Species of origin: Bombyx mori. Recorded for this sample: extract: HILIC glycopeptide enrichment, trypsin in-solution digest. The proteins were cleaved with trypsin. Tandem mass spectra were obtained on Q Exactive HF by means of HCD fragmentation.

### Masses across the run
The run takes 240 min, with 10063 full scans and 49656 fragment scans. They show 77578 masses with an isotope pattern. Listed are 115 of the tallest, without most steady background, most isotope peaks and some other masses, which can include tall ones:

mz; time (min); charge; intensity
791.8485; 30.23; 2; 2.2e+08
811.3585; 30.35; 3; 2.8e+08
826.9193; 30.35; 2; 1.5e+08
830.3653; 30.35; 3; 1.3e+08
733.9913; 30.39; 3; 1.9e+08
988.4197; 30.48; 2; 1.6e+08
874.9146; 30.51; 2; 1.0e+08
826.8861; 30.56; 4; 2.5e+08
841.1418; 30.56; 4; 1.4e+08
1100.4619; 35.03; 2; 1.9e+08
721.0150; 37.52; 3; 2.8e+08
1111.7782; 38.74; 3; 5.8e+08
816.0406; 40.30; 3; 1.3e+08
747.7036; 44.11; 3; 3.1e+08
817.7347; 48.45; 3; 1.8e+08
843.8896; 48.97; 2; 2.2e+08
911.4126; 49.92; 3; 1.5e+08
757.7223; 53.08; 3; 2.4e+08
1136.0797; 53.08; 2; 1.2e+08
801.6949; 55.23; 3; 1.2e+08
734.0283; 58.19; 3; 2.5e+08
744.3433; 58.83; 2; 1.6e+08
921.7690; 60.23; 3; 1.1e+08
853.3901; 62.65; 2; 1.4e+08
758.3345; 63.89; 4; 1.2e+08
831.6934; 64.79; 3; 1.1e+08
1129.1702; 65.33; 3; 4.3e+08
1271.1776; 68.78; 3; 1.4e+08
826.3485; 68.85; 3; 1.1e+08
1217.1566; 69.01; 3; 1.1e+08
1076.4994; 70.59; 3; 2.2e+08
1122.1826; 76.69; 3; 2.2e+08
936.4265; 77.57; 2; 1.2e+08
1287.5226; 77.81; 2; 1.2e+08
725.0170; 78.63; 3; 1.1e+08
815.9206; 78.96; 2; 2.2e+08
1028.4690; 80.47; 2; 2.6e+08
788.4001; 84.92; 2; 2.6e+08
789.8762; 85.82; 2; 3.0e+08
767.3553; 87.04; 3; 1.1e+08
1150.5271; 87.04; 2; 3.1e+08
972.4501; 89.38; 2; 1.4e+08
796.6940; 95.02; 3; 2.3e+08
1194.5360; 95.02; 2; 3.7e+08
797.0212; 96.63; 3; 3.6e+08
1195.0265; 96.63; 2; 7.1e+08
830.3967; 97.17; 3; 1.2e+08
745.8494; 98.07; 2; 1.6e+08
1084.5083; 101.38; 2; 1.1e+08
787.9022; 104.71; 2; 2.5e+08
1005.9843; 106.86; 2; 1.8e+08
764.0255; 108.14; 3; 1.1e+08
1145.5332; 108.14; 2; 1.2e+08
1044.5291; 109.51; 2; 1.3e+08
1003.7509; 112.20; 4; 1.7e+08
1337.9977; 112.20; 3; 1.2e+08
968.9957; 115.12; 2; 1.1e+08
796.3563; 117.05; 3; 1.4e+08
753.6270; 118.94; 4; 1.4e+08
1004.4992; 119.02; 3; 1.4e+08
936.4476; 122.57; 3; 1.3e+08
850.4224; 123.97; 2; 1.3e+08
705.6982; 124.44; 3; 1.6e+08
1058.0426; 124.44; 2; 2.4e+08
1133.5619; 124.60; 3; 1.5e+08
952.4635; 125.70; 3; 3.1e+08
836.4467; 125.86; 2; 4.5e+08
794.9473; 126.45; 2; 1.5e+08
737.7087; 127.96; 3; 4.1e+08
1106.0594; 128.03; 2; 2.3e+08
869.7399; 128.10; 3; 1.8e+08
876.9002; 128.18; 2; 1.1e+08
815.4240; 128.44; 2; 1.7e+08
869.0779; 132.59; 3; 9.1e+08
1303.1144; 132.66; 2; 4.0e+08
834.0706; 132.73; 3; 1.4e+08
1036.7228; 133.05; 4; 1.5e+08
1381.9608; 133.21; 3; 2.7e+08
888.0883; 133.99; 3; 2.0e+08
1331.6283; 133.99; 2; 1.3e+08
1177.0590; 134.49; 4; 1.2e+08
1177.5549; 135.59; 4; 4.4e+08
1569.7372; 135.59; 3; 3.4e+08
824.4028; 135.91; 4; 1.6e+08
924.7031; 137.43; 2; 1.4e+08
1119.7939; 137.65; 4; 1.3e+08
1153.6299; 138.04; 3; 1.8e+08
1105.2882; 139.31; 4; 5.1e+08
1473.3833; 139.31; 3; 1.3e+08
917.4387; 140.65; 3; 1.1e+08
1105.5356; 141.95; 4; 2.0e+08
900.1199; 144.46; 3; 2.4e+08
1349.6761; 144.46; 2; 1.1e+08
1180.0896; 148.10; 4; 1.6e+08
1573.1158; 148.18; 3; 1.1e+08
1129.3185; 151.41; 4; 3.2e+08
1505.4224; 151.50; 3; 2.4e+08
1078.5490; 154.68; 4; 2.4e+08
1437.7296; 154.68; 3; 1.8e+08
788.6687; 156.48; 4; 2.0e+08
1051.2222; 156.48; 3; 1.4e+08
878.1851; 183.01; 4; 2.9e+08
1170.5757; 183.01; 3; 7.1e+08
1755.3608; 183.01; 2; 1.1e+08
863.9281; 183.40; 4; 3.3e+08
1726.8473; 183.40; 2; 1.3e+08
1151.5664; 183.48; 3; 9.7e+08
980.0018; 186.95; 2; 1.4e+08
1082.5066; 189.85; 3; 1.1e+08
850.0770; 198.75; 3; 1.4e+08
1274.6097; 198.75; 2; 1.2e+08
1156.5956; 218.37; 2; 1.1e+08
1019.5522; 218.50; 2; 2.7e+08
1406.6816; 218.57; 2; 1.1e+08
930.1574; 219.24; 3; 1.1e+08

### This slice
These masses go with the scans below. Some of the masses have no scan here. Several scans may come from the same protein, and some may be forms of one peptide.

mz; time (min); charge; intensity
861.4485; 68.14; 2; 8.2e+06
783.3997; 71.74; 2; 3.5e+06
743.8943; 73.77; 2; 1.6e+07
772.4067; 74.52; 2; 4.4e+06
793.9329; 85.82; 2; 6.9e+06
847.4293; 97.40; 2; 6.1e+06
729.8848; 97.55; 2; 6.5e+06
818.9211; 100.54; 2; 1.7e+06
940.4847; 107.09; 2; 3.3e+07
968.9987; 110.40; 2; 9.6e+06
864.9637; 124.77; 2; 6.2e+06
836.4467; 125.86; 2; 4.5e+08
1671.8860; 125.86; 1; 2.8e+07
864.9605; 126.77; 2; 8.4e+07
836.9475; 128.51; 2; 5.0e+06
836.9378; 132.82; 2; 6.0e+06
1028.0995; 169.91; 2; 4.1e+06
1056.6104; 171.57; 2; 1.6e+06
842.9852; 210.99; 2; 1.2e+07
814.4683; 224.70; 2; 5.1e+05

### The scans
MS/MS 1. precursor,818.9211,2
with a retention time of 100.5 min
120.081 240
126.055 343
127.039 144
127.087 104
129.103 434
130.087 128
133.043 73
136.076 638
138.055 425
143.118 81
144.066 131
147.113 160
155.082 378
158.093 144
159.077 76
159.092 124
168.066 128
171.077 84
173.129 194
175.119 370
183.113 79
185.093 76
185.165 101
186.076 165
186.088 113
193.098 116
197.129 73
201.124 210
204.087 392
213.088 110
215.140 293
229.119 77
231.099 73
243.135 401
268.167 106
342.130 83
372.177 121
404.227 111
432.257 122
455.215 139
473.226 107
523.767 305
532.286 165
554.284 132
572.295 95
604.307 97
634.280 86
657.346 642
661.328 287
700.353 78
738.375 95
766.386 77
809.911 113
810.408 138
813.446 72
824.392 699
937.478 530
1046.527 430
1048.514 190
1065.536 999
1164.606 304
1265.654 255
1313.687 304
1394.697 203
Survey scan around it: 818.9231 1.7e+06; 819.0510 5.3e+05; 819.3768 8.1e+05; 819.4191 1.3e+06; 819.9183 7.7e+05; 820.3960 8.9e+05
Explained peaks:
  175.119 y1
  404.227 y3
  532.286 y4
  661.328 y5
  824.392 y6
  937.478 y7
  1065.536 y8
  1164.606 y9
  1265.654 y10
  1394.697 y11
  243.135 b2
  372.177 b3
  473.226 b4
  572.295 b5
  700.353 b6
  158.093 y1-NH3
  1048.514 y8-NH3
  455.215 b4-H2O
  554.284 b5-H2O
  215.140 a2
  809.911 precursor-H2O²⁺
  810.408 precursor-NH3²⁺
  173.129 internal TV-CO
  183.113 internal TV-H2O
  201.124 internal TV
  213.088 internal ET-H2O
  231.099 internal ET
  136.076 imm. Y
ID: LEETVQLYEQTQR
Estimated confidence: confident, 99%
Source protein: Paramyosin (100174848, B3VTP0)

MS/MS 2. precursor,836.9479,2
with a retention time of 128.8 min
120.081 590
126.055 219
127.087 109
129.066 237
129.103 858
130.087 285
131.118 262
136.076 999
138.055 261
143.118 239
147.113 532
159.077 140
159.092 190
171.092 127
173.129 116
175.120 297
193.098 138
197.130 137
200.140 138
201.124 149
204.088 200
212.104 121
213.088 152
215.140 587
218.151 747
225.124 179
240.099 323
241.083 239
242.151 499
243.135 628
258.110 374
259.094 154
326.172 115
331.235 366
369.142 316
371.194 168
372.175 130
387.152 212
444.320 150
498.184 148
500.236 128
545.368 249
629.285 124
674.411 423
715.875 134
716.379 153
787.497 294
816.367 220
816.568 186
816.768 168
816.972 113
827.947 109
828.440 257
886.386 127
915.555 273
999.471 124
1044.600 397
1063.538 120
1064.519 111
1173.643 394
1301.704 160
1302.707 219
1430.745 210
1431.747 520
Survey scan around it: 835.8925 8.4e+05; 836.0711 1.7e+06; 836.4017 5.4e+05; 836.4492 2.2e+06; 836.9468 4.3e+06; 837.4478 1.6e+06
Explained peaks:
  147.113 y1
  218.151 y2
  331.235 y3
  444.320 y4
  545.368 y5
  674.411 y6
  787.497 y7
  915.555 y8
  1044.600 y9
  1173.643 y10
  1301.704 y11
  1430.745 y12
  715.875 y12²⁺
  243.135 b2
  372.175 b3
  500.236 b4
  629.285 b5
  886.386 b7
  999.471 b8
  129.103 y1-H2O
  130.087 y1-NH3
  200.140 y2-H2O
  201.124 y2-NH3
  225.124 b2-H2O
  215.140 a2
  240.099 internal EQ-H2O
  241.083 internal Q[Deamidated]E-H2O
  242.151 internal QI
  258.110 internal EQ
  259.094 internal Q[Deamidated]E
  369.142 internal Q[Deamidated]EQ-H2O
  371.194 internal EQI
  387.152 internal Q[Deamidated]EQ
  716.379 y12²⁺ isotope
  1302.707 y11 isotope
ID: IQ[Deamidated]EQEEQIETLIAK
Estimated confidence: likely, 65%
Other candidates: IQEQEEQIETLIAK selected as M+1 - unlikely, 25%; IQEQ[Deamidated]EEQIETLIAK - unlikely, 5%
Source protein: Paramyosin (100174848, B3VTP0)

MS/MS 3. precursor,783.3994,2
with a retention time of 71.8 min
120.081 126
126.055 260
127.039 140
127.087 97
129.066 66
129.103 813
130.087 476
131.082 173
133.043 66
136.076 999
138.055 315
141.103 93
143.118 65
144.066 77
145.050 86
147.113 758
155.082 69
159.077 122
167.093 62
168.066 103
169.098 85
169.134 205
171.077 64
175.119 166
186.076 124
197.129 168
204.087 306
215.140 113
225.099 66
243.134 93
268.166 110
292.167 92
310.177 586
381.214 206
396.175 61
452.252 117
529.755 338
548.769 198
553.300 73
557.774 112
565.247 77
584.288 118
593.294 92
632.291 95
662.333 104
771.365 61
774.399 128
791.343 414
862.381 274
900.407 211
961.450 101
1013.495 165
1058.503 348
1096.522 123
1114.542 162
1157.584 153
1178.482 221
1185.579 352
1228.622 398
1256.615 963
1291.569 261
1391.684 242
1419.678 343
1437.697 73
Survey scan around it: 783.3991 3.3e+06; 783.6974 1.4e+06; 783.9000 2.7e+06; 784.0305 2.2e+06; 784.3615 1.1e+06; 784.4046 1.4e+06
Explained peaks:
  147.113 y1
  310.177 y2
  381.214 y3
  452.252 y4
  553.300 y5
  662.333 y11²⁺
  243.134 b2
  771.365 b6
  900.407 b7
  1013.495 b8
  1114.542 b9
  557.774 b9²⁺
  1185.579 b10
  593.294 b10²⁺
  1256.615 b11
  1419.678 b12
  129.103 y1-H2O
  130.087 y1-NH3
  292.167 y2-H2O
  1096.522 b9-H2O
  548.769 b9-H2O²⁺
  584.288 b10-H2O²⁺
  215.140 a2
  1157.584 a10
  1228.622 a11
  1391.684 a12
  136.076 imm. Y
ID: LENEREELTAAYK
Estimated confidence: confident, 99%
Source protein: Paramyosin (100174848, B3VTP0)
Further peaks fit a co-eluting peptide: SADDSATTAKDDIPVAPETSDDK (3+, m/z 783.70): b2 159.077, y5 565.247, y7 791.343, y8 862.381, y9 961.450, y10 1058.503, b12 1178.482, b13 1291.569

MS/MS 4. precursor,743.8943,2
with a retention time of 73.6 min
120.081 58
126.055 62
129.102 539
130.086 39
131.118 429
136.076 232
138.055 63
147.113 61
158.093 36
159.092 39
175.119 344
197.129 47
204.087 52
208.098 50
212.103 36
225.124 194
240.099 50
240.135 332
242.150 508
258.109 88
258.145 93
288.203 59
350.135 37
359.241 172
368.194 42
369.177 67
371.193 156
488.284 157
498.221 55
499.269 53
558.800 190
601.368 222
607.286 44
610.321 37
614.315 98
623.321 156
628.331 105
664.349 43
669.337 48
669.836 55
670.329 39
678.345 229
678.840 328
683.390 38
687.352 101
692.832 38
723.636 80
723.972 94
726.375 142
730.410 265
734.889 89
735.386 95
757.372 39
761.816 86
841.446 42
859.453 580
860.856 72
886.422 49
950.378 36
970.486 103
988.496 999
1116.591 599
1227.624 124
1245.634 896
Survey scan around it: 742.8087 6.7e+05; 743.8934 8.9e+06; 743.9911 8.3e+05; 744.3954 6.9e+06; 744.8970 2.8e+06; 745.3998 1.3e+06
Explained peaks:
  175.119 y1
  288.203 y2
  359.241 y3
  488.284 y4
  601.368 y5
  730.410 y6
  859.453 y7
  988.496 y8
  1116.591 y9
  558.800 y9²⁺
  1245.634 y10
  623.321 y10²⁺
  687.352 y11²⁺
  242.150 b2
  371.193 b3
  628.331 b5
  757.372 b6
  886.422 b7
  158.093 y1-NH3
  841.446 y7-H2O
  970.486 y8-H2O
  1227.624 y10-H2O
  614.315 y10-H2O²⁺
  678.345 y11-H2O²⁺
  678.840 y11-NH3²⁺
  225.124 b2-NH3
  610.321 b5-H2O
  734.889 precursor-H2O²⁺
  735.386 precursor-NH3²⁺
  240.099 internal QE-H2O
  240.135 internal EK-H2O
  258.109 internal QE
  258.145 internal EK
ID: LQEKEEEIEAIR
Estimated confidence: confident, 99%
Source protein: Paramyosin (100174848, B3VTP0)

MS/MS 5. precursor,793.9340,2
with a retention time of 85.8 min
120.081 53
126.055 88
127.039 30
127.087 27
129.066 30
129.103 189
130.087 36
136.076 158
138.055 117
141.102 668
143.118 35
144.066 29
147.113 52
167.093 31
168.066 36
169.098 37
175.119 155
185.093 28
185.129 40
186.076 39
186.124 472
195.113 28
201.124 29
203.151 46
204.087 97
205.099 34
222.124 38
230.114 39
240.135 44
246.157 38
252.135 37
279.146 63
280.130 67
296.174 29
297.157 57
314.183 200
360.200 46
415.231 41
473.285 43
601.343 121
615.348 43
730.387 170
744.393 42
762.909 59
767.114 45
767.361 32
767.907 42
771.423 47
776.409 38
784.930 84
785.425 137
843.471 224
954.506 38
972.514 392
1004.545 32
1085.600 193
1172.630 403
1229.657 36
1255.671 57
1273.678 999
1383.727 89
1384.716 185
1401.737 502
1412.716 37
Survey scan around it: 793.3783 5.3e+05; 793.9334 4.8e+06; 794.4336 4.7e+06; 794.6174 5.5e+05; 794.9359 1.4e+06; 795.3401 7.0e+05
Explained peaks:
  175.119 y1
  246.157 y2
  360.200 y3
  473.285 y4
  601.343 y5
  730.387 y6
  843.471 y7
  972.514 y8
  1085.600 y9
  1172.630 y10
  1273.678 y11
  1401.737 y12
  186.124 b1
  314.183 b2
  415.231 b3
  615.348 b5
  744.393 b6
  954.506 y8-H2O
  1255.671 y11-H2O
  1383.727 y12-H2O
  1384.716 y12-NH3
  296.174 b2-H2O
  297.157 b2-NH3
  784.930 precursor-H2O²⁺
  785.425 precursor-NH3²⁺
  201.124 internal SI
  230.114 internal QT
ID: [Carbamidomethyl]-KQTSIEIEQLNAR
Estimated confidence: probable, 90%
Source protein: Paramyosin (100174848, B3VTP0)

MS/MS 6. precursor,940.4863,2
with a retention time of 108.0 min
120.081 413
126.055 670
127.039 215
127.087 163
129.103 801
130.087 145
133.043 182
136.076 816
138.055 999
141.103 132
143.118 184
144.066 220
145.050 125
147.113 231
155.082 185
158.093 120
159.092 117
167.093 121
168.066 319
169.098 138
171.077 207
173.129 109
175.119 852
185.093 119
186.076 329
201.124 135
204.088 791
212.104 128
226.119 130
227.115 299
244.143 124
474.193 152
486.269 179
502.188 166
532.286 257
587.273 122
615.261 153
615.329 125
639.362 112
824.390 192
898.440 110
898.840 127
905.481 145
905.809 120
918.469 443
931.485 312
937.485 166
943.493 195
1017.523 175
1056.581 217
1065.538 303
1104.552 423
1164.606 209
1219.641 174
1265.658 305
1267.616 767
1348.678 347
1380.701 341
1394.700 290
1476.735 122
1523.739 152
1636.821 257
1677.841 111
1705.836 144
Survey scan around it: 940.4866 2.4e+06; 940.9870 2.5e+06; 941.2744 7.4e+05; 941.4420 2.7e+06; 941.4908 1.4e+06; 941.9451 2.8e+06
Relative to scan 1, the neutral mass is about 243.13 Da heavier. The peaks in common include that scan's y1, y4, y6, y7, y8, y9, y10 and y11. Shifted by that mass: scan 1's b2 to 486.269 (b4 here), b6 to 943.493 (b8 here).
Explained peaks:
  175.119 y1
  532.286 y4
  824.390 y6
  937.485 y7
  1065.538 y8
  1164.606 y9
  1265.658 y10
  1394.700 y11
  1523.739 y12
  1636.821 y13
  244.143 b2
  486.269 b4
  943.493 b8
  1056.581 b9
  1219.641 b10
  1348.678 b11
  1476.735 b12
  1705.836 b14
  158.093 y1-NH3
  227.115 b2-NH3
  931.485 precursor-H2O²⁺
  136.076 imm. Y
ID: SRLEETVQLYEQTQR
Estimated confidence: confident, 99%
Source protein: Paramyosin (100174848, B3VTP0)

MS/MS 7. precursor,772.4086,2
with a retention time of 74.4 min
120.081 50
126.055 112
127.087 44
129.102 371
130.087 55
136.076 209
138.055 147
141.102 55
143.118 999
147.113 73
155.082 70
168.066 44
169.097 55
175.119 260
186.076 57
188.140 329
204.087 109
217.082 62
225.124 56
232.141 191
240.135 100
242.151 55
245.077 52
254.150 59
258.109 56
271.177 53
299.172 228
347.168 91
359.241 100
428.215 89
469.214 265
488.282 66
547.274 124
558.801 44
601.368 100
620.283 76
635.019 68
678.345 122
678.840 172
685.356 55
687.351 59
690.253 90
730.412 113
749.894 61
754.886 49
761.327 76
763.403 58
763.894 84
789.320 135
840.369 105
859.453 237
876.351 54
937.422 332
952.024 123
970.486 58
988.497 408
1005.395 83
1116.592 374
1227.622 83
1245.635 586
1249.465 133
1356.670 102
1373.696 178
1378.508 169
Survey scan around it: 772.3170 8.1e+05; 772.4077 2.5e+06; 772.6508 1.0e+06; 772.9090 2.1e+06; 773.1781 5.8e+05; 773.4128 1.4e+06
Compared with scan 4, the neutral mass is about 57.03 Da heavier. The peaks in common include scan 4's y5, y6, y7, y8, y9, y9²⁺, y10 and y11²⁺. Shifted by that mass: scan 4's b2 to 299.172, b3 to 428.215, b5 to 685.356.
Explained peaks:
  175.119 y1
  359.241 y3
  488.282 y4
  601.368 y5
  730.412 y6
  859.453 y7
  988.497 y8
  1116.592 y9
  558.801 y9²⁺
  1245.635 y10
  1373.696 y11
  687.351 y11²⁺
  299.172 b2
  428.215 b3
  685.356 b5
  970.486 y8-H2O
  1227.622 y10-H2O
  1356.670 y11-NH3
  678.345 y11-H2O²⁺
  678.840 y11-NH3²⁺
  143.118 a1
  271.177 a2
  763.403 precursor-H2O²⁺
  763.894 precursor-NH3²⁺
  258.109 internal QE
ID: [Carbamidomethyl]-LQEKEEEIEAIR
Estimated confidence: likely, 80%
Source protein: Paramyosin (100174848, B3VTP0), if the peptide is right

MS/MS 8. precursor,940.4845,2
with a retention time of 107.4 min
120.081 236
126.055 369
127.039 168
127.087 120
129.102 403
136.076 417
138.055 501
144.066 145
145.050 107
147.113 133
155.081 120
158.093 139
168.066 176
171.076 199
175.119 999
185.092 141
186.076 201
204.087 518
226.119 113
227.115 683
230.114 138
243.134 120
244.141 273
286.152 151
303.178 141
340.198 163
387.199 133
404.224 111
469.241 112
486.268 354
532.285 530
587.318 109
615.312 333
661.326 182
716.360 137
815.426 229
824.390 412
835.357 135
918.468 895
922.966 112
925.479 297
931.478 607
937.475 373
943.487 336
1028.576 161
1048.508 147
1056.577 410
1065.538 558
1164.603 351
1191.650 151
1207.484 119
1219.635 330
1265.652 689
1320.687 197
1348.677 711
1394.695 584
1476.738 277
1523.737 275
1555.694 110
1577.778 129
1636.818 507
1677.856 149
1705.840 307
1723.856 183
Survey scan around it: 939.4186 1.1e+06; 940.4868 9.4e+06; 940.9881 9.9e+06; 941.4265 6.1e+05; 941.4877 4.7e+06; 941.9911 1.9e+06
The same precursor as scan 6. The peaks in common include that scan's y6, y7, y8, y9, y10, y11, y12 and y13.
Explained peaks:
  175.119 y1
  303.178 y2
  404.224 y3
  532.285 y4
  661.326 y5
  824.390 y6
  937.475 y7
  469.241 y7²⁺
  1065.538 y8
  1164.603 y9
  1265.652 y10
  1394.695 y11
  1523.737 y12
  1636.818 y13
  244.141 b2
  486.268 b4
  615.312 b5
  716.360 b6
  815.426 b7
  943.487 b8
  1056.577 b9
  1219.635 b10
  1348.677 b11
  1476.738 b12
  1577.778 b13
  1705.840 b14
  158.093 y1-NH3
  286.152 y2-NH3
  387.199 y3-NH3
  1048.508 y8-NH3
  227.115 b2-NH3
  340.198 b3-NH3
  925.479 b8-H2O
  587.318 a5
  1028.576 a9
  1320.687 a11
  1677.856 a14
  931.478 precursor-H2O²⁺
  230.114 internal QT
  243.134 internal LE
  136.076 imm. Y
ID: SRLEETVQLYEQTQR
Estimated confidence: confident, 99%
Source protein: Paramyosin (100174848, B3VTP0)

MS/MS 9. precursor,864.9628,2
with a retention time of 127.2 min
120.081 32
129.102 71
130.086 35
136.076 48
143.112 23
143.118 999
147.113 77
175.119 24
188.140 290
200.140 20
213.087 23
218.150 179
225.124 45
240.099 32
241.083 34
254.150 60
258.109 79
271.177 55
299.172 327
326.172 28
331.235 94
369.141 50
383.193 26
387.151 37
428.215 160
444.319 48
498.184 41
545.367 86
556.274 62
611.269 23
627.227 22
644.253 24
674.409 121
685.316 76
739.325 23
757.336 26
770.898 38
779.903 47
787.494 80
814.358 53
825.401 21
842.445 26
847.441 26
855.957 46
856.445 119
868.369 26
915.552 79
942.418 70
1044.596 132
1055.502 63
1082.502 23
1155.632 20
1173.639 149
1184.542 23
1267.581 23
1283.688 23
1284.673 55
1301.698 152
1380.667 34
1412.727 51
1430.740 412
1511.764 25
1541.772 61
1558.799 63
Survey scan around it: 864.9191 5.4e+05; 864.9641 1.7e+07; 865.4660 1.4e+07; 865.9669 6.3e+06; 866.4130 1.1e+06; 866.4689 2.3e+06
Explained peaks:
  147.113 y1
  218.150 y2
  331.235 y3
  444.319 y4
  545.367 y5
  674.409 y6
  787.494 y7
  915.552 y8
  1044.596 y9
  1173.639 y10
  1301.698 y11
  1430.740 y12
  1558.799 y13
  779.903 y13²⁺
  299.172 b2
  428.215 b3
  556.274 b4
  685.316 b5
  814.358 b6
  942.418 b7
  1055.502 b8
  1184.542 b9
  1511.764 b12
  129.102 y1-H2O
  130.086 y1-NH3
  200.140 y2-H2O
  1155.632 y10-H2O
  1283.688 y11-H2O
  1284.673 y11-NH3
  1412.727 y12-H2O
  1541.772 y13-NH3
  770.898 y13-H2O²⁺
  1267.581 b10-H2O
  1380.667 b11-H2O
  143.118 a1
  271.177 a2
  855.957 precursor-H2O²⁺
  856.445 precursor-NH3²⁺
  240.099 internal QE-H2O
  258.109 internal QE
  369.141 internal EQE-H2O
  387.151 internal EQE
ID: [Carbamidomethyl]-IQEQEEQIETLIAK
Estimated confidence: likely, 65%
Source protein: Paramyosin (100174848, B3VTP0), if the peptide is right

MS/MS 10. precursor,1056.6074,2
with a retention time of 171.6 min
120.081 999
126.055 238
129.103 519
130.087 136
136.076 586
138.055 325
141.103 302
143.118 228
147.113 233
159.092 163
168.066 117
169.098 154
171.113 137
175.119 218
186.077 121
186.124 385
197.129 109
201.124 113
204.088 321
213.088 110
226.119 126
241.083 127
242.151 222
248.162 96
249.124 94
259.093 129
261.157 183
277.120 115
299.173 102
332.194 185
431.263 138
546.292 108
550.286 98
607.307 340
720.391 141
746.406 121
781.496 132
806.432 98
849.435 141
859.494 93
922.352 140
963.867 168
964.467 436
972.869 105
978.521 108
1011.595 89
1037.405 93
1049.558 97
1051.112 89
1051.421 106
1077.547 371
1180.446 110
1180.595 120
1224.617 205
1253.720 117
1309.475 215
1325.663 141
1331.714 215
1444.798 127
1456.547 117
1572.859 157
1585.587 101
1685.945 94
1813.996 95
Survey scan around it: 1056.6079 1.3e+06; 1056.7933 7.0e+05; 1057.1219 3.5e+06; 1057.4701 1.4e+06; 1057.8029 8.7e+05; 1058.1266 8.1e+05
Explained peaks:
  147.113 y1
  261.157 y2
  332.194 y3
  431.263 y4
  546.292 y5
  746.406 y7
  859.494 y8
  1331.714 y12
  1444.798 y13
  1572.859 y14
  1685.945 y15
  1813.996 y16
  186.124 b1
  781.496 b6
  1011.595 b8
  1253.720 b10
  129.103 y1-H2O
  130.087 y1-NH3
ID: [Carbamidomethyl]-KLQIQITELELSLDVANK
Estimated confidence: likely, 65%
Other candidates: K[Carbamidomethyl]LQIQITELELSLDVANK - unlikely, 20%
Source protein: Paramyosin (100174848, B3VTP0)

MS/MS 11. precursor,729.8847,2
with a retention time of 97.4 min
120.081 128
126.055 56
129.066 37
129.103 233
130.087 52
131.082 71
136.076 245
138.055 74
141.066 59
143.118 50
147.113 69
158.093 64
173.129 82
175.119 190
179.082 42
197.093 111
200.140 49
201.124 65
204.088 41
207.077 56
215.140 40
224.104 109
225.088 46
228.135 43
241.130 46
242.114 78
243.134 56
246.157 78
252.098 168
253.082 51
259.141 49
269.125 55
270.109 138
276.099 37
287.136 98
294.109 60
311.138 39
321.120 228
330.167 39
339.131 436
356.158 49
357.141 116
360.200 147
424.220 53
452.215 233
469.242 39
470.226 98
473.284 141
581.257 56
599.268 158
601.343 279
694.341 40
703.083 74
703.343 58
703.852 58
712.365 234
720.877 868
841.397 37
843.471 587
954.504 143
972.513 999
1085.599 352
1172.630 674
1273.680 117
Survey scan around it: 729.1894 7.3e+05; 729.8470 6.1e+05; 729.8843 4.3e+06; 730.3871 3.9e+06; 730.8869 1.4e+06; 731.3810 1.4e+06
Compared with scan 5, the neutral mass is about 128.10 Da lighter. The peaks in common include that scan's y3, y4, y5, y7, y8, y9, y10 and y11. Moved by the same mass: scan 5's b3 to 287.136 (b2 here).
Explained peaks:
  175.119 y1
  246.157 y2
  360.200 y3
  473.284 y4
  601.343 y5
  843.471 y7
  972.513 y8
  1085.599 y9
  1172.630 y10
  1273.680 y11
  287.136 b2
  954.504 y8-H2O
  269.125 b2-H2O
  270.109 b2-NH3
  356.158 b3-H2O
  357.141 b3-NH3
  469.242 b4-H2O
  470.226 b4-NH3
  599.268 b5-NH3
  841.397 b7-NH3
  158.093 a1
  259.141 a2
  720.877 precursor-H2O²⁺
  173.129 internal SI-CO
  200.140 internal LN-CO
  201.124 internal SI
  215.140 internal IE-CO
  228.135 internal LN
  243.134 internal IE
  330.167 internal SIE
ID: [Carbamidomethyl]-QTSIEIEQLNAR
Estimated confidence: possible, 55%
Source protein: Paramyosin (100174848, B3VTP0), if the peptide is right

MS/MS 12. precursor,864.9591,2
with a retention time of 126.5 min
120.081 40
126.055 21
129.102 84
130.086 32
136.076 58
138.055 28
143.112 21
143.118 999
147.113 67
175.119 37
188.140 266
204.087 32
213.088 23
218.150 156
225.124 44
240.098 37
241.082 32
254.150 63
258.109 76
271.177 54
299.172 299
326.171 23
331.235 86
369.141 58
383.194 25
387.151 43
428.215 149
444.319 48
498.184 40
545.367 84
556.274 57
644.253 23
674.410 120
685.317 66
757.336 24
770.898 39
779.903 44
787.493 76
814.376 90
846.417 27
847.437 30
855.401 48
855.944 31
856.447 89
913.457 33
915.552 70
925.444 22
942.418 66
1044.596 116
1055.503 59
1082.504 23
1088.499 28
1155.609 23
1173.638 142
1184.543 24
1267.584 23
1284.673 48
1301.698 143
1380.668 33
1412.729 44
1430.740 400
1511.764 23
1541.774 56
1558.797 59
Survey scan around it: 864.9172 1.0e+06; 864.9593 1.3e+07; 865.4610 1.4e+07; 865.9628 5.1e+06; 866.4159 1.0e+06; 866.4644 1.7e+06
Explained peaks:
  147.113 y1
  218.150 y2
  331.235 y3
  444.319 y4
  545.367 y5
  674.410 y6
  787.493 y7
  915.552 y8
  1044.596 y9
  1173.638 y10
  1301.698 y11
  1430.740 y12
  1558.797 y13
  779.903 y13²⁺
  299.172 b2
  428.215 b3
  556.274 b4
  685.317 b5
  942.418 b7
  1055.503 b8
  1184.543 b9
  1511.764 b12
  129.102 y1-H2O
  130.086 y1-NH3
  1284.673 y11-NH3
  1412.729 y12-H2O
  1541.774 y13-NH3
  770.898 y13-H2O²⁺
  1267.584 b10-H2O
  1380.668 b11-H2O
  143.118 a1
  271.177 a2
  855.944 precursor-H2O²⁺
  856.447 precursor-NH3²⁺
  240.098 internal QE-H2O
  258.109 internal QE
  369.141 internal EQE-H2O
  387.151 internal EQE
ID: [Carbamidomethyl]-IQEQEEQIETLIAK
Estimated confidence: possible, 60%
Source protein: Paramyosin (100174848, B3VTP0), if the peptide is right

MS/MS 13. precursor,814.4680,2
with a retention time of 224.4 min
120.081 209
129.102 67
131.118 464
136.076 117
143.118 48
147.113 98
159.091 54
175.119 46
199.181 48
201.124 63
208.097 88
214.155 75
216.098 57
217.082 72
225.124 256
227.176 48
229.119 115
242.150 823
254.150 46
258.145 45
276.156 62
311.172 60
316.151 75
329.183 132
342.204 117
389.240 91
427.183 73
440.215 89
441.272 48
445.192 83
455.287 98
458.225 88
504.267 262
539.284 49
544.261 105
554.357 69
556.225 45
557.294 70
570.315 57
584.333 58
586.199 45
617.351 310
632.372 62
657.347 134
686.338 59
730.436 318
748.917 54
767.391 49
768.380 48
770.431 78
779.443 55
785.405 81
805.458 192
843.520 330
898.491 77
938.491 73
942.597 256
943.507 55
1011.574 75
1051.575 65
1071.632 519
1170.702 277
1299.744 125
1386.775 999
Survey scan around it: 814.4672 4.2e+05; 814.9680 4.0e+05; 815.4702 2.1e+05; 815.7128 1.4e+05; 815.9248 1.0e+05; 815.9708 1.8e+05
Explained peaks:
  147.113 y1
  276.156 y2
  389.240 y3
  504.267 y4
  617.351 y5
  730.436 y6
  843.520 y7
  942.597 y8
  1071.632 y9
  1170.702 y10
  1299.744 y11
  1386.775 y12
  242.150 b2
  329.183 b3
  458.225 b4
  557.294 b5
  686.338 b6
  785.405 b7
  898.491 b8
  1011.574 b9
  129.102 y1-H2O
  258.145 y2-H2O
  748.917 y13-H2O²⁺
  225.124 b2-NH3
  311.172 b3-H2O
  440.215 b4-H2O
  539.284 b5-H2O
  767.391 b7-H2O
  768.380 b7-NH3
  214.155 a2
  805.458 precursor-H2O²⁺
  199.181 internal LI-CO
  201.124 internal EV-CO
  216.098 internal QS
  217.082 internal SE
  227.176 internal LI
  229.119 internal EV
  316.151 internal SEV
  342.204 internal EVL
  441.272 internal VEVL
  445.192 internal SEVE
  455.287 internal EVLI
ID: LQSEVEVLIIDLEK
Estimated confidence: confident, 99%
Source protein: Paramyosin (100174848, B3VTP0)

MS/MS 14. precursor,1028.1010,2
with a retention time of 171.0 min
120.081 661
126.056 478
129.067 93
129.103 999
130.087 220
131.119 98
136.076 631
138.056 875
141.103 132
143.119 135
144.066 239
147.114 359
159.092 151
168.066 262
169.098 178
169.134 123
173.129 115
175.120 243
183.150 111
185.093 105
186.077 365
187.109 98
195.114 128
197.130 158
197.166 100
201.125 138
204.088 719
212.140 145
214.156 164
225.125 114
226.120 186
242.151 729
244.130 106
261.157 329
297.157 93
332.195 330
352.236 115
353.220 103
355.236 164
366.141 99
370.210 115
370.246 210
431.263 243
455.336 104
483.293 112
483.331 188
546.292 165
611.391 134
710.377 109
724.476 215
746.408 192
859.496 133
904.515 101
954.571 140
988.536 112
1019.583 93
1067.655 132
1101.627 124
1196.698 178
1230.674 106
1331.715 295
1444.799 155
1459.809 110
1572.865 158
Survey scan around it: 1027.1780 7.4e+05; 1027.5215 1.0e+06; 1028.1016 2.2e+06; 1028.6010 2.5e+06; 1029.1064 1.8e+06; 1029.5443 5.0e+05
Explained peaks:
  147.114 y1
  261.157 y2
  332.195 y3
  431.263 y4
  546.292 y5
  746.408 y7
  859.496 y8
  988.536 y9
  1101.627 y10
  1230.674 y11
  1331.715 y12
  1444.799 y13
  1572.865 y14
  370.246 b3
  483.331 b4
  611.391 b5
  724.476 b6
  954.571 b8
  1067.655 b9
  1196.698 b10
  129.103 y1-H2O
  130.087 y1-NH3
  244.130 y2-NH3
  352.236 b3-H2O
  353.220 b3-NH3
  455.336 a4
  1019.583 precursor-NH3²⁺
  355.236 internal LQI
  370.210 internal QIQ
  483.293 internal LQIQ
ID: KLQIQITELELSLDVANK
Estimated confidence: confident, 99%
Source protein: Paramyosin (100174848, B3VTP0)

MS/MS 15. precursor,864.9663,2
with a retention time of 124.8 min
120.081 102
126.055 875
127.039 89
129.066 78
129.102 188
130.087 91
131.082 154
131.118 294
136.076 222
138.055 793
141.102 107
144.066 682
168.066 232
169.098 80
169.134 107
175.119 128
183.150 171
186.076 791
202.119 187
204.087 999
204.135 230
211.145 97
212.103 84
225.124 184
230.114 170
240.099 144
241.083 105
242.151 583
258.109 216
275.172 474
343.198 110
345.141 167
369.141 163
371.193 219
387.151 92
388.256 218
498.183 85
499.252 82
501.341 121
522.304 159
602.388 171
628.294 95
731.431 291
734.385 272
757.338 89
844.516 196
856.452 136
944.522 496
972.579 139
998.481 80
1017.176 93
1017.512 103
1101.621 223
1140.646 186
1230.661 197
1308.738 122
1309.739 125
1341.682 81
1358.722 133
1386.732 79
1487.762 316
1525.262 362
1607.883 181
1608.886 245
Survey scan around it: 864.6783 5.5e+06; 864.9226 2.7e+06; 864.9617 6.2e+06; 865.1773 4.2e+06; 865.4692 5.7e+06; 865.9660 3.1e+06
Explained peaks: no assignments
ID: unidentified

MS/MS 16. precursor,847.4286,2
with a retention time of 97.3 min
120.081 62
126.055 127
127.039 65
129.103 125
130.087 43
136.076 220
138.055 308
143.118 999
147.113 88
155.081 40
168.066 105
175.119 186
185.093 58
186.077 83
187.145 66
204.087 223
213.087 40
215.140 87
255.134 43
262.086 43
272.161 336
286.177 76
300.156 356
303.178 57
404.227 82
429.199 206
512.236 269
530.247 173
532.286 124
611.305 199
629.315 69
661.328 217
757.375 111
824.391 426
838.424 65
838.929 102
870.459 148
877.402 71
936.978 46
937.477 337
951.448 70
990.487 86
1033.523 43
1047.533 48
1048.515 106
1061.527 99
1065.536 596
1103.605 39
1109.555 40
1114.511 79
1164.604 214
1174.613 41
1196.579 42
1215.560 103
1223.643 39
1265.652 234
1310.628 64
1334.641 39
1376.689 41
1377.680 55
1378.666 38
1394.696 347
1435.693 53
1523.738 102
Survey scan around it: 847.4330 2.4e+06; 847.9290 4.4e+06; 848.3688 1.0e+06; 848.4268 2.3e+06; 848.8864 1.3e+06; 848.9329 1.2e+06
Compared with scan 1, this peptide measures about 57.01 Da heavier. Recurring here: that scan's y4, y5, y6, y7, y8, y9, y10 and y11. Moved by the same mass: that scan's b2 to 300.156, b3 to 429.199, b4 to 530.247, b5 to 629.315, b6 to 757.375.
Explained peaks:
  175.119 y1
  303.178 y2
  404.227 y3
  532.286 y4
  661.328 y5
  824.391 y6
  937.477 y7
  1065.536 y8
  1164.604 y9
  1265.652 y10
  1394.696 y11
  1523.738 y12
  300.156 b2
  429.199 b3
  530.247 b4
  629.315 b5
  757.375 b6
  870.459 b7
  1033.523 b8
  1047.533 y8-H2O
  1048.515 y8-NH3
  1376.689 y11-H2O
  1377.680 y11-NH3
  512.236 b4-H2O
  611.305 b5-H2O
  143.118 a1
  272.161 a2
  838.424 precursor-H2O²⁺
  136.076 imm. Y
  838.929 precursor-H2O²⁺ isotope
ID: [Carbamidomethyl]-LEETVQLYEQTQR
Estimated confidence: probable, 85%
Source protein: Paramyosin (100174848, B3VTP0)

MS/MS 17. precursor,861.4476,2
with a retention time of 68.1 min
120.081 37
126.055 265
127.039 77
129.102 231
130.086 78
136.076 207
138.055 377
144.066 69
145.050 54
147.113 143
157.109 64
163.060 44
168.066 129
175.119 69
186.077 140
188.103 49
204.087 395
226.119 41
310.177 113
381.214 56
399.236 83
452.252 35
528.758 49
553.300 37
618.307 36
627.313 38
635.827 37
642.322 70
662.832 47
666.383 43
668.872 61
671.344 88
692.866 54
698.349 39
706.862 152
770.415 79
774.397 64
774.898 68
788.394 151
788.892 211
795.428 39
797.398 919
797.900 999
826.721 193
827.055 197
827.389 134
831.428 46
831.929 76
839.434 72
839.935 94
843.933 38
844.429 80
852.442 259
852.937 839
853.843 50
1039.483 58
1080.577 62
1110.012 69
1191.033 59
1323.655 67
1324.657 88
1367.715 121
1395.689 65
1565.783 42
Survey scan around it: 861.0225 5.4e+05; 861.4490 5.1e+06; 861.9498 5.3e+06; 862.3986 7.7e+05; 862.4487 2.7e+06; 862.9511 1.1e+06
Against scan 3, the neutral mass is about 156.10 Da heavier. Shared peaks include scan 3's y1, y2, y3, y4 and y5. Shifted by that mass, divided by the ion's charge: that scan's b2 to 399.236 (b3 here), b9²⁺ to 635.827 (b10²⁺ here), b10²⁺ to 671.344 (b11²⁺ here).
Explained peaks:
  147.113 y1
  310.177 y2
  381.214 y3
  452.252 y4
  553.300 y5
  666.383 y6
  795.428 y7
  1080.577 y9
  1323.655 y11
  1565.783 y13
  399.236 b3
  642.322 b5
  528.758 b8²⁺
  635.827 b10²⁺
  671.344 b11²⁺
  706.862 b12²⁺
  788.394 b13²⁺
  129.102 y1-H2O
  130.086 y1-NH3
  774.397 y13-H2O²⁺
  1039.483 b8-NH3
  627.313 b10-NH3²⁺
  1324.657 b11-NH3
  662.832 b11-NH3²⁺
  1395.689 b12-NH3
  698.349 b12-NH3²⁺
  852.442 precursor-H2O²⁺
  852.937 precursor-NH3²⁺
  136.076 imm. Y
  774.898 y13-H2O²⁺ isotope
  788.892 b13²⁺ isotope
ID: RLENEREELTAAYK
Estimated confidence: confident, 99%
Source protein: Paramyosin (100174848, B3VTP0)

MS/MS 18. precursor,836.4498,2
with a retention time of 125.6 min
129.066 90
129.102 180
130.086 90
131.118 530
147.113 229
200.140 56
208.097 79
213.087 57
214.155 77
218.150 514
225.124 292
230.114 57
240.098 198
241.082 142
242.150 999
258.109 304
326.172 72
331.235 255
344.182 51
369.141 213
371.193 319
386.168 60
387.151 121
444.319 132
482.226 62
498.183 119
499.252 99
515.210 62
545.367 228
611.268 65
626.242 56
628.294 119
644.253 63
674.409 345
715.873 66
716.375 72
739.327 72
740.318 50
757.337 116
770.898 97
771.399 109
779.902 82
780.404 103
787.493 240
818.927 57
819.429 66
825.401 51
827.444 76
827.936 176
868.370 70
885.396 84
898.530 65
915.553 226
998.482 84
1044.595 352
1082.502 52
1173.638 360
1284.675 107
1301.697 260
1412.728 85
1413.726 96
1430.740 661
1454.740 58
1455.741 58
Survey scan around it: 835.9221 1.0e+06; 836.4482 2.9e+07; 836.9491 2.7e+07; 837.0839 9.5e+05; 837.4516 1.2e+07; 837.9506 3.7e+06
Explained peaks:
  147.113 y1
  218.150 y2
  331.235 y3
  444.319 y4
  545.367 y5
  674.409 y6
  787.493 y7
  915.553 y8
  1044.595 y9
  1173.638 y10
  1301.697 y11
  1430.740 y12
  715.873 y12²⁺
  779.902 y13²⁺
  242.150 b2
  371.193 b3
  499.252 b4
  628.294 b5
  757.337 b6
  885.396 b7
  998.482 b8
  1454.740 b12
  129.102 y1-H2O
  130.086 y1-NH3
  200.140 y2-H2O
  898.530 y8-NH3
  1284.675 y11-NH3
  1412.728 y12-H2O
  770.898 y13-H2O²⁺
  225.124 b2-NH3
  482.226 b4-NH3
  611.268 b5-NH3
  739.327 b6-H2O
  868.370 b7-NH3
  214.155 a2
  827.444 precursor-H2O²⁺
  827.936 precursor-NH3²⁺
  230.114 internal QE-CO
  240.098 internal QE-H2O
  258.109 internal QE
  326.172 internal IET-H2O
  344.182 internal IET
  369.141 internal EQE-H2O
  386.168 internal QEQ
  387.151 internal EQE
  515.210 internal QEQE
  716.375 y12²⁺ isotope
  771.399 y13-H2O²⁺ isotope
  780.404 y13²⁺ isotope
  1413.726 y12-H2O isotope
  1455.741 b12 isotope
ID: IQEQEEQIETLIAK
Estimated confidence: confident, 99%
Source protein: Paramyosin (100174848, B3VTP0)

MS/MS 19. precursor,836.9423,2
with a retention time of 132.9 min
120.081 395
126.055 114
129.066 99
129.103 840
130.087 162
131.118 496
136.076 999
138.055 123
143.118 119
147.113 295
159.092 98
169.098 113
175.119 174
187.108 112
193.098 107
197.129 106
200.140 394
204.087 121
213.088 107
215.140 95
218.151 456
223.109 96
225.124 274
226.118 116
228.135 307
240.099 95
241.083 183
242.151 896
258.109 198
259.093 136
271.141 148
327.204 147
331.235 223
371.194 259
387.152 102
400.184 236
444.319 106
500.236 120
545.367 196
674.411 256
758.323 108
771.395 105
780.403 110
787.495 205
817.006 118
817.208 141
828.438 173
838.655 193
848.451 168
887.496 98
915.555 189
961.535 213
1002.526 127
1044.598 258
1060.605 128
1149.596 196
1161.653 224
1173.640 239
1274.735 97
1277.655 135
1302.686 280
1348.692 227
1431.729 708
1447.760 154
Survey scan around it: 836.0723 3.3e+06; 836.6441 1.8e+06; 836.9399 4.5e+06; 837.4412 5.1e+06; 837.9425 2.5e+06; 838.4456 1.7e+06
Relative to scan 18, the neutral mass is about 0.99 Da heavier. Shared peaks include that scan's y3, y4, y5, y6, y7, y8, y9 and y10. Shifted by that mass, divided by the ion's charge: scan 18's b4 to 500.236, b6 to 758.323, y11 to 1302.686, y12 to 1431.729, y13²⁺ to 780.403.
Explained peaks:
  147.113 y1
  218.151 y2
  331.235 y3
  444.319 y4
  545.367 y5
  674.411 y6
  787.495 y7
  915.555 y8
  1044.598 y9
  1173.640 y10
  1302.686 y11
  1431.729 y12
  780.403 y13²⁺
  242.151 b2
  371.194 b3
  500.236 b4
  758.323 b6
  129.103 y1-H2O
  130.087 y1-NH3
  200.140 y2-H2O
  771.395 y13-H2O²⁺
  225.124 b2-NH3
  387.152 internal QEQ[Deamidated]
ID: IQEQ[Deamidated]EEQIETLIAK
Estimated confidence: confident, 99%
Source protein: Paramyosin (100174848, B3VTP0)

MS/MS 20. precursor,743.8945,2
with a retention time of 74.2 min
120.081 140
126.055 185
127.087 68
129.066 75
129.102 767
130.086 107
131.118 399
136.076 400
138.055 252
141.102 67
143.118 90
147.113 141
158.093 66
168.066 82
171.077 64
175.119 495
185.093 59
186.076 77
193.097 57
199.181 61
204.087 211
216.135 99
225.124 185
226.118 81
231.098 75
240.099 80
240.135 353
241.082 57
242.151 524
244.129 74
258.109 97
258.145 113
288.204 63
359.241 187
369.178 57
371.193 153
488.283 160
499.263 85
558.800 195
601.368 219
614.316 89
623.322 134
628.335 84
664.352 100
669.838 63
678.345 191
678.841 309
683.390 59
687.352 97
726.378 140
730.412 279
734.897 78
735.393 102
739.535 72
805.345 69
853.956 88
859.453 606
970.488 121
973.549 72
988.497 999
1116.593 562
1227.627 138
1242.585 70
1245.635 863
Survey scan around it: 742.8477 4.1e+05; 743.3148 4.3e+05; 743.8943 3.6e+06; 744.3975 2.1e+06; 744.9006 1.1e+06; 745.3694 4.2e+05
The same precursor as scan 4. Recurring here: scan 4's y6, y7, y8, y9, y9²⁺, y10, y10²⁺ and y11²⁺.
Explained peaks:
  175.119 y1
  288.204 y2
  359.241 y3
  488.283 y4
  601.368 y5
  730.412 y6
  859.453 y7
  988.497 y8
  1116.593 y9
  558.800 y9²⁺
  1245.635 y10
  623.322 y10²⁺
  687.352 y11²⁺
  242.151 b2
  371.193 b3
  628.335 b5
  158.093 y1-NH3
  970.488 y8-H2O
  1227.627 y10-H2O
  614.316 y10-H2O²⁺
  678.345 y11-H2O²⁺
  678.841 y11-NH3²⁺
  225.124 b2-NH3
  240.099 internal QE-H2O
  240.135 internal EK-H2O
  258.109 internal QE
  258.145 internal EK
ID: LQEKEEEIEAIR
Estimated confidence: confident, 99%
Source protein: Paramyosin (100174848, B3VTP0)

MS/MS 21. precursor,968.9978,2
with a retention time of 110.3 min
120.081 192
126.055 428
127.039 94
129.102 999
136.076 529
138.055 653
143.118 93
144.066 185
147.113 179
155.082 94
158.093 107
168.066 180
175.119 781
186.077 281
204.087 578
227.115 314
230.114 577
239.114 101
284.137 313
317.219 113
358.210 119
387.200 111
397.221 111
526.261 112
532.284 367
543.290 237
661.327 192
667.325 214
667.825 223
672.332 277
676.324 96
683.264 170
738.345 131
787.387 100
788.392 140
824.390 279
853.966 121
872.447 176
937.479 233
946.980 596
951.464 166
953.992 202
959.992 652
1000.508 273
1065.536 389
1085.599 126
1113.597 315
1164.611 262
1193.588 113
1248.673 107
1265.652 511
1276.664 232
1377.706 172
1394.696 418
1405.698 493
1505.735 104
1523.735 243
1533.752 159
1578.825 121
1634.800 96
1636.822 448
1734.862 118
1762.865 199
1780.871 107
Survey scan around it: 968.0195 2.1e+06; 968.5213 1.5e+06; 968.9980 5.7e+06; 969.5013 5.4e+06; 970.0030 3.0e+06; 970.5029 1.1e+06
Compared with scan 6, the neutral mass is about 57.02 Da heavier. The peaks in common include that scan's y6, y7, y8, y9, y10, y11, y12 and y13. Shifted by that mass: scan 6's b4 to 543.290, b8 to 1000.508, b9 to 1113.597, b10 to 1276.664, b11 to 1405.698.
Explained peaks:
  175.119 y1
  532.284 y4
  661.327 y5
  824.390 y6
  937.479 y7
  1065.536 y8
  1164.611 y9
  1265.652 y10
  1394.696 y11
  1523.735 y12
  1636.822 y13
  543.290 b4
  672.332 b5
  872.447 b7
  1000.508 b8
  1113.597 b9
  1276.664 b10
  1405.698 b11
  1533.752 b12
  1634.800 b13
  1762.865 b14
  158.093 y1-NH3
  387.200 y3-NH3
  1505.735 y12-H2O
  284.137 b2-NH3
  397.221 b3-NH3
  526.261 b4-NH3
  1085.599 a9
  1377.706 a11
  1734.862 a14
  959.992 precursor-H2O²⁺
  230.114 internal QT
  136.076 imm. Y
ID: [Carbamidomethyl]-SRLEETVQLYEQTQR
Estimated confidence: likely, 70%
Source protein: Paramyosin (100174848, B3VTP0), if the peptide is right

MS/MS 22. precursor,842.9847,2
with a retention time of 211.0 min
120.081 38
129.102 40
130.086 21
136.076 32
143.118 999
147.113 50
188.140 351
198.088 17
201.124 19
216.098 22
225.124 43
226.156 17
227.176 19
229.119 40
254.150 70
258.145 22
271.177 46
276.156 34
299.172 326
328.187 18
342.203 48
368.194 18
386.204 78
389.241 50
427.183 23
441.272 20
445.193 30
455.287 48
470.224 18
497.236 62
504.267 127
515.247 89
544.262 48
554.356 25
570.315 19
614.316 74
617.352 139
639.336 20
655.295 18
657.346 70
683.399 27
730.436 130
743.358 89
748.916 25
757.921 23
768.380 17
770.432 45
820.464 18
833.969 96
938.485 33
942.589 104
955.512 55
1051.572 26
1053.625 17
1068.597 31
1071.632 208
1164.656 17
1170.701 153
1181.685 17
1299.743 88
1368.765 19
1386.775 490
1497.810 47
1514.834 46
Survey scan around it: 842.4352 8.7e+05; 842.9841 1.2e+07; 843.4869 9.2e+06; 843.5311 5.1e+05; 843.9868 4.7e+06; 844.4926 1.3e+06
Against scan 13, this peptide measures about 57.03 Da heavier. Shared peaks include scan 13's y4, y5, y6, y8, y9, y10, y11 and y12. Moved by the same mass: that scan's b4 to 515.247, b5 to 614.316, b6 to 743.358, b8 to 955.512, b9 to 1068.597.
Explained peaks:
  147.113 y1
  276.156 y2
  389.241 y3
  504.267 y4
  617.352 y5
  730.436 y6
  942.589 y8
  1071.632 y9
  1170.701 y10
  1299.743 y11
  1386.775 y12
  1514.834 y13
  757.921 y13²⁺
  299.172 b2
  386.204 b3
  515.247 b4
  614.316 b5
  743.358 b6
  955.512 b8
  1068.597 b9
  1181.685 b10
  129.102 y1-H2O
  130.086 y1-NH3
  258.145 y2-H2O
  1053.625 y9-H2O
  1368.765 y12-H2O
  1497.810 y13-NH3
  748.916 y13-H2O²⁺
  368.194 b3-H2O
  497.236 b4-H2O
  938.485 b8-NH3
  1051.572 b9-NH3
  1164.656 b10-NH3
  143.118 a1
  271.177 a2
  833.969 precursor-H2O²⁺
  198.088 internal QS-H2O
  201.124 internal EV-CO
  216.098 internal QS
  227.176 internal LI
  229.119 internal EV
  328.187 internal VEV
  342.203 internal EVL
  441.272 internal VEVL
  445.193 internal SEVE
  455.287 internal EVLI
ID: [Carbamidomethyl]-LQSEVEVLIIDLEK
Estimated confidence: possible, 50%
Source protein: Paramyosin (100174848, B3VTP0), if the peptide is right

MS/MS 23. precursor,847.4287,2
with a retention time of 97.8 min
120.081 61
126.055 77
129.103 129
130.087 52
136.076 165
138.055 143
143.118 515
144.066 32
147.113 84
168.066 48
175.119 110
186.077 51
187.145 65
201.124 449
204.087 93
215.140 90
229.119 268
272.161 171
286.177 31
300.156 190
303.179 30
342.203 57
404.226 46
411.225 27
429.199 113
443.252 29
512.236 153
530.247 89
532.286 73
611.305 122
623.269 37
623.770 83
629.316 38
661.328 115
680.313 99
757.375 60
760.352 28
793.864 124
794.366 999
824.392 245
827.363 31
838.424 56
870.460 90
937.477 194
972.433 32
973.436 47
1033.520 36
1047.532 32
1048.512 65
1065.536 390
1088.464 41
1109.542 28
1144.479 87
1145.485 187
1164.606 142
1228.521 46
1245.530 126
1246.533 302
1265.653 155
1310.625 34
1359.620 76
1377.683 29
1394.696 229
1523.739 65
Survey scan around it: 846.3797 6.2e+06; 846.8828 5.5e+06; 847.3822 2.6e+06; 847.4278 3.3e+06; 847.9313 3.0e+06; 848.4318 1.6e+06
Same precursor as scan 16. Shared peaks include that scan's y5, y6, y7, y8, y9, y10, y11 and y12.
Explained peaks:
  175.119 y1
  303.179 y2
  404.226 y3
  532.286 y4
  661.328 y5
  824.392 y6
  937.477 y7
  1065.536 y8
  1164.606 y9
  1265.653 y10
  1394.696 y11
  1523.739 y12
  300.156 b2
  429.199 b3
  530.247 b4
  629.316 b5
  757.375 b6
  870.460 b7
  1033.520 b8
  1047.532 y8-H2O
  1048.512 y8-NH3
  512.236 b4-H2O
  611.305 b5-H2O
  143.118 a1
  272.161 a2
  838.424 precursor-H2O²⁺
  201.124 internal TV
  136.076 imm. Y
ID: [Carbamidomethyl]-LEETVQLYEQTQR
Estimated confidence: probable, 85%
Source protein: Paramyosin (100174848, B3VTP0)

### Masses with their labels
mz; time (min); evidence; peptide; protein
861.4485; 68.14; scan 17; RLENEREELTAAYK; Paramyosin (B3VTP0)
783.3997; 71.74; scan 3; LENEREELTAAYK; Paramyosin (B3VTP0)
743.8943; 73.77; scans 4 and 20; LQEKEEEIEAIR; Paramyosin (B3VTP0)
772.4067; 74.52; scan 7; [Carbamidomethyl]-LQEKEEEIEAIR (uncertain); Paramyosin (B3VTP0), if the peptide is right
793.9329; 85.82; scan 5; [Carbamidomethyl]-KQTSIEIEQLNAR; Paramyosin (B3VTP0)
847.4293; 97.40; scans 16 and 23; [Carbamidomethyl]-LEETVQLYEQTQR; Paramyosin (B3VTP0)
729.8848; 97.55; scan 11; [Carbamidomethyl]-QTSIEIEQLNAR (uncertain); Paramyosin (B3VTP0), if the peptide is right
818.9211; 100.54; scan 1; LEETVQLYEQTQR; Paramyosin (B3VTP0)
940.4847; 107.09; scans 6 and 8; SRLEETVQLYEQTQR; Paramyosin (B3VTP0)
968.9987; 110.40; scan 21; [Carbamidomethyl]-SRLEETVQLYEQTQR (uncertain); Paramyosin (B3VTP0), if the peptide is right
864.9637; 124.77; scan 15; unassigned; -
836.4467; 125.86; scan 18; IQEQEEQIETLIAK; Paramyosin (B3VTP0)
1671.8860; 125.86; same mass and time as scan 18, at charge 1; IQEQEEQIETLIAK; Paramyosin (B3VTP0)
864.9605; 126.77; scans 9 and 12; [Carbamidomethyl]-IQEQEEQIETLIAK (uncertain); Paramyosin (B3VTP0), if the peptide is right
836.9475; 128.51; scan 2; IQ[Deamidated]EQEEQIETLIAK (modification uncertain); Paramyosin (B3VTP0)
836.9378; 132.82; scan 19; IQEQ[Deamidated]EEQIETLIAK; Paramyosin (B3VTP0)
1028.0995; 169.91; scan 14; KLQIQITELELSLDVANK; Paramyosin (B3VTP0)
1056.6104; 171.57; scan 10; [Carbamidomethyl]-KLQIQITELELSLDVANK (site uncertain); Paramyosin (B3VTP0)
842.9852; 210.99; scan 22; [Carbamidomethyl]-LQSEVEVLIIDLEK (uncertain); Paramyosin (B3VTP0), if the peptide is right
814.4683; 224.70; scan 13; LQSEVEVLIIDLEK; Paramyosin (B3VTP0)

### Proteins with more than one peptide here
- Scans 1, 2, 3, 4, 5, 6, 8, 10, 13, 14, 16, 17, 18, 19, 20 and 23: 9 peptides of Paramyosin (100174848, B3VTP0). These scans cover residues 322-335, 346-359, 383-397, 457-470, 501-525 and 543-560 of its 878 residues. Scans 7, 9, 11, 12, 21 and 22 may belong here too.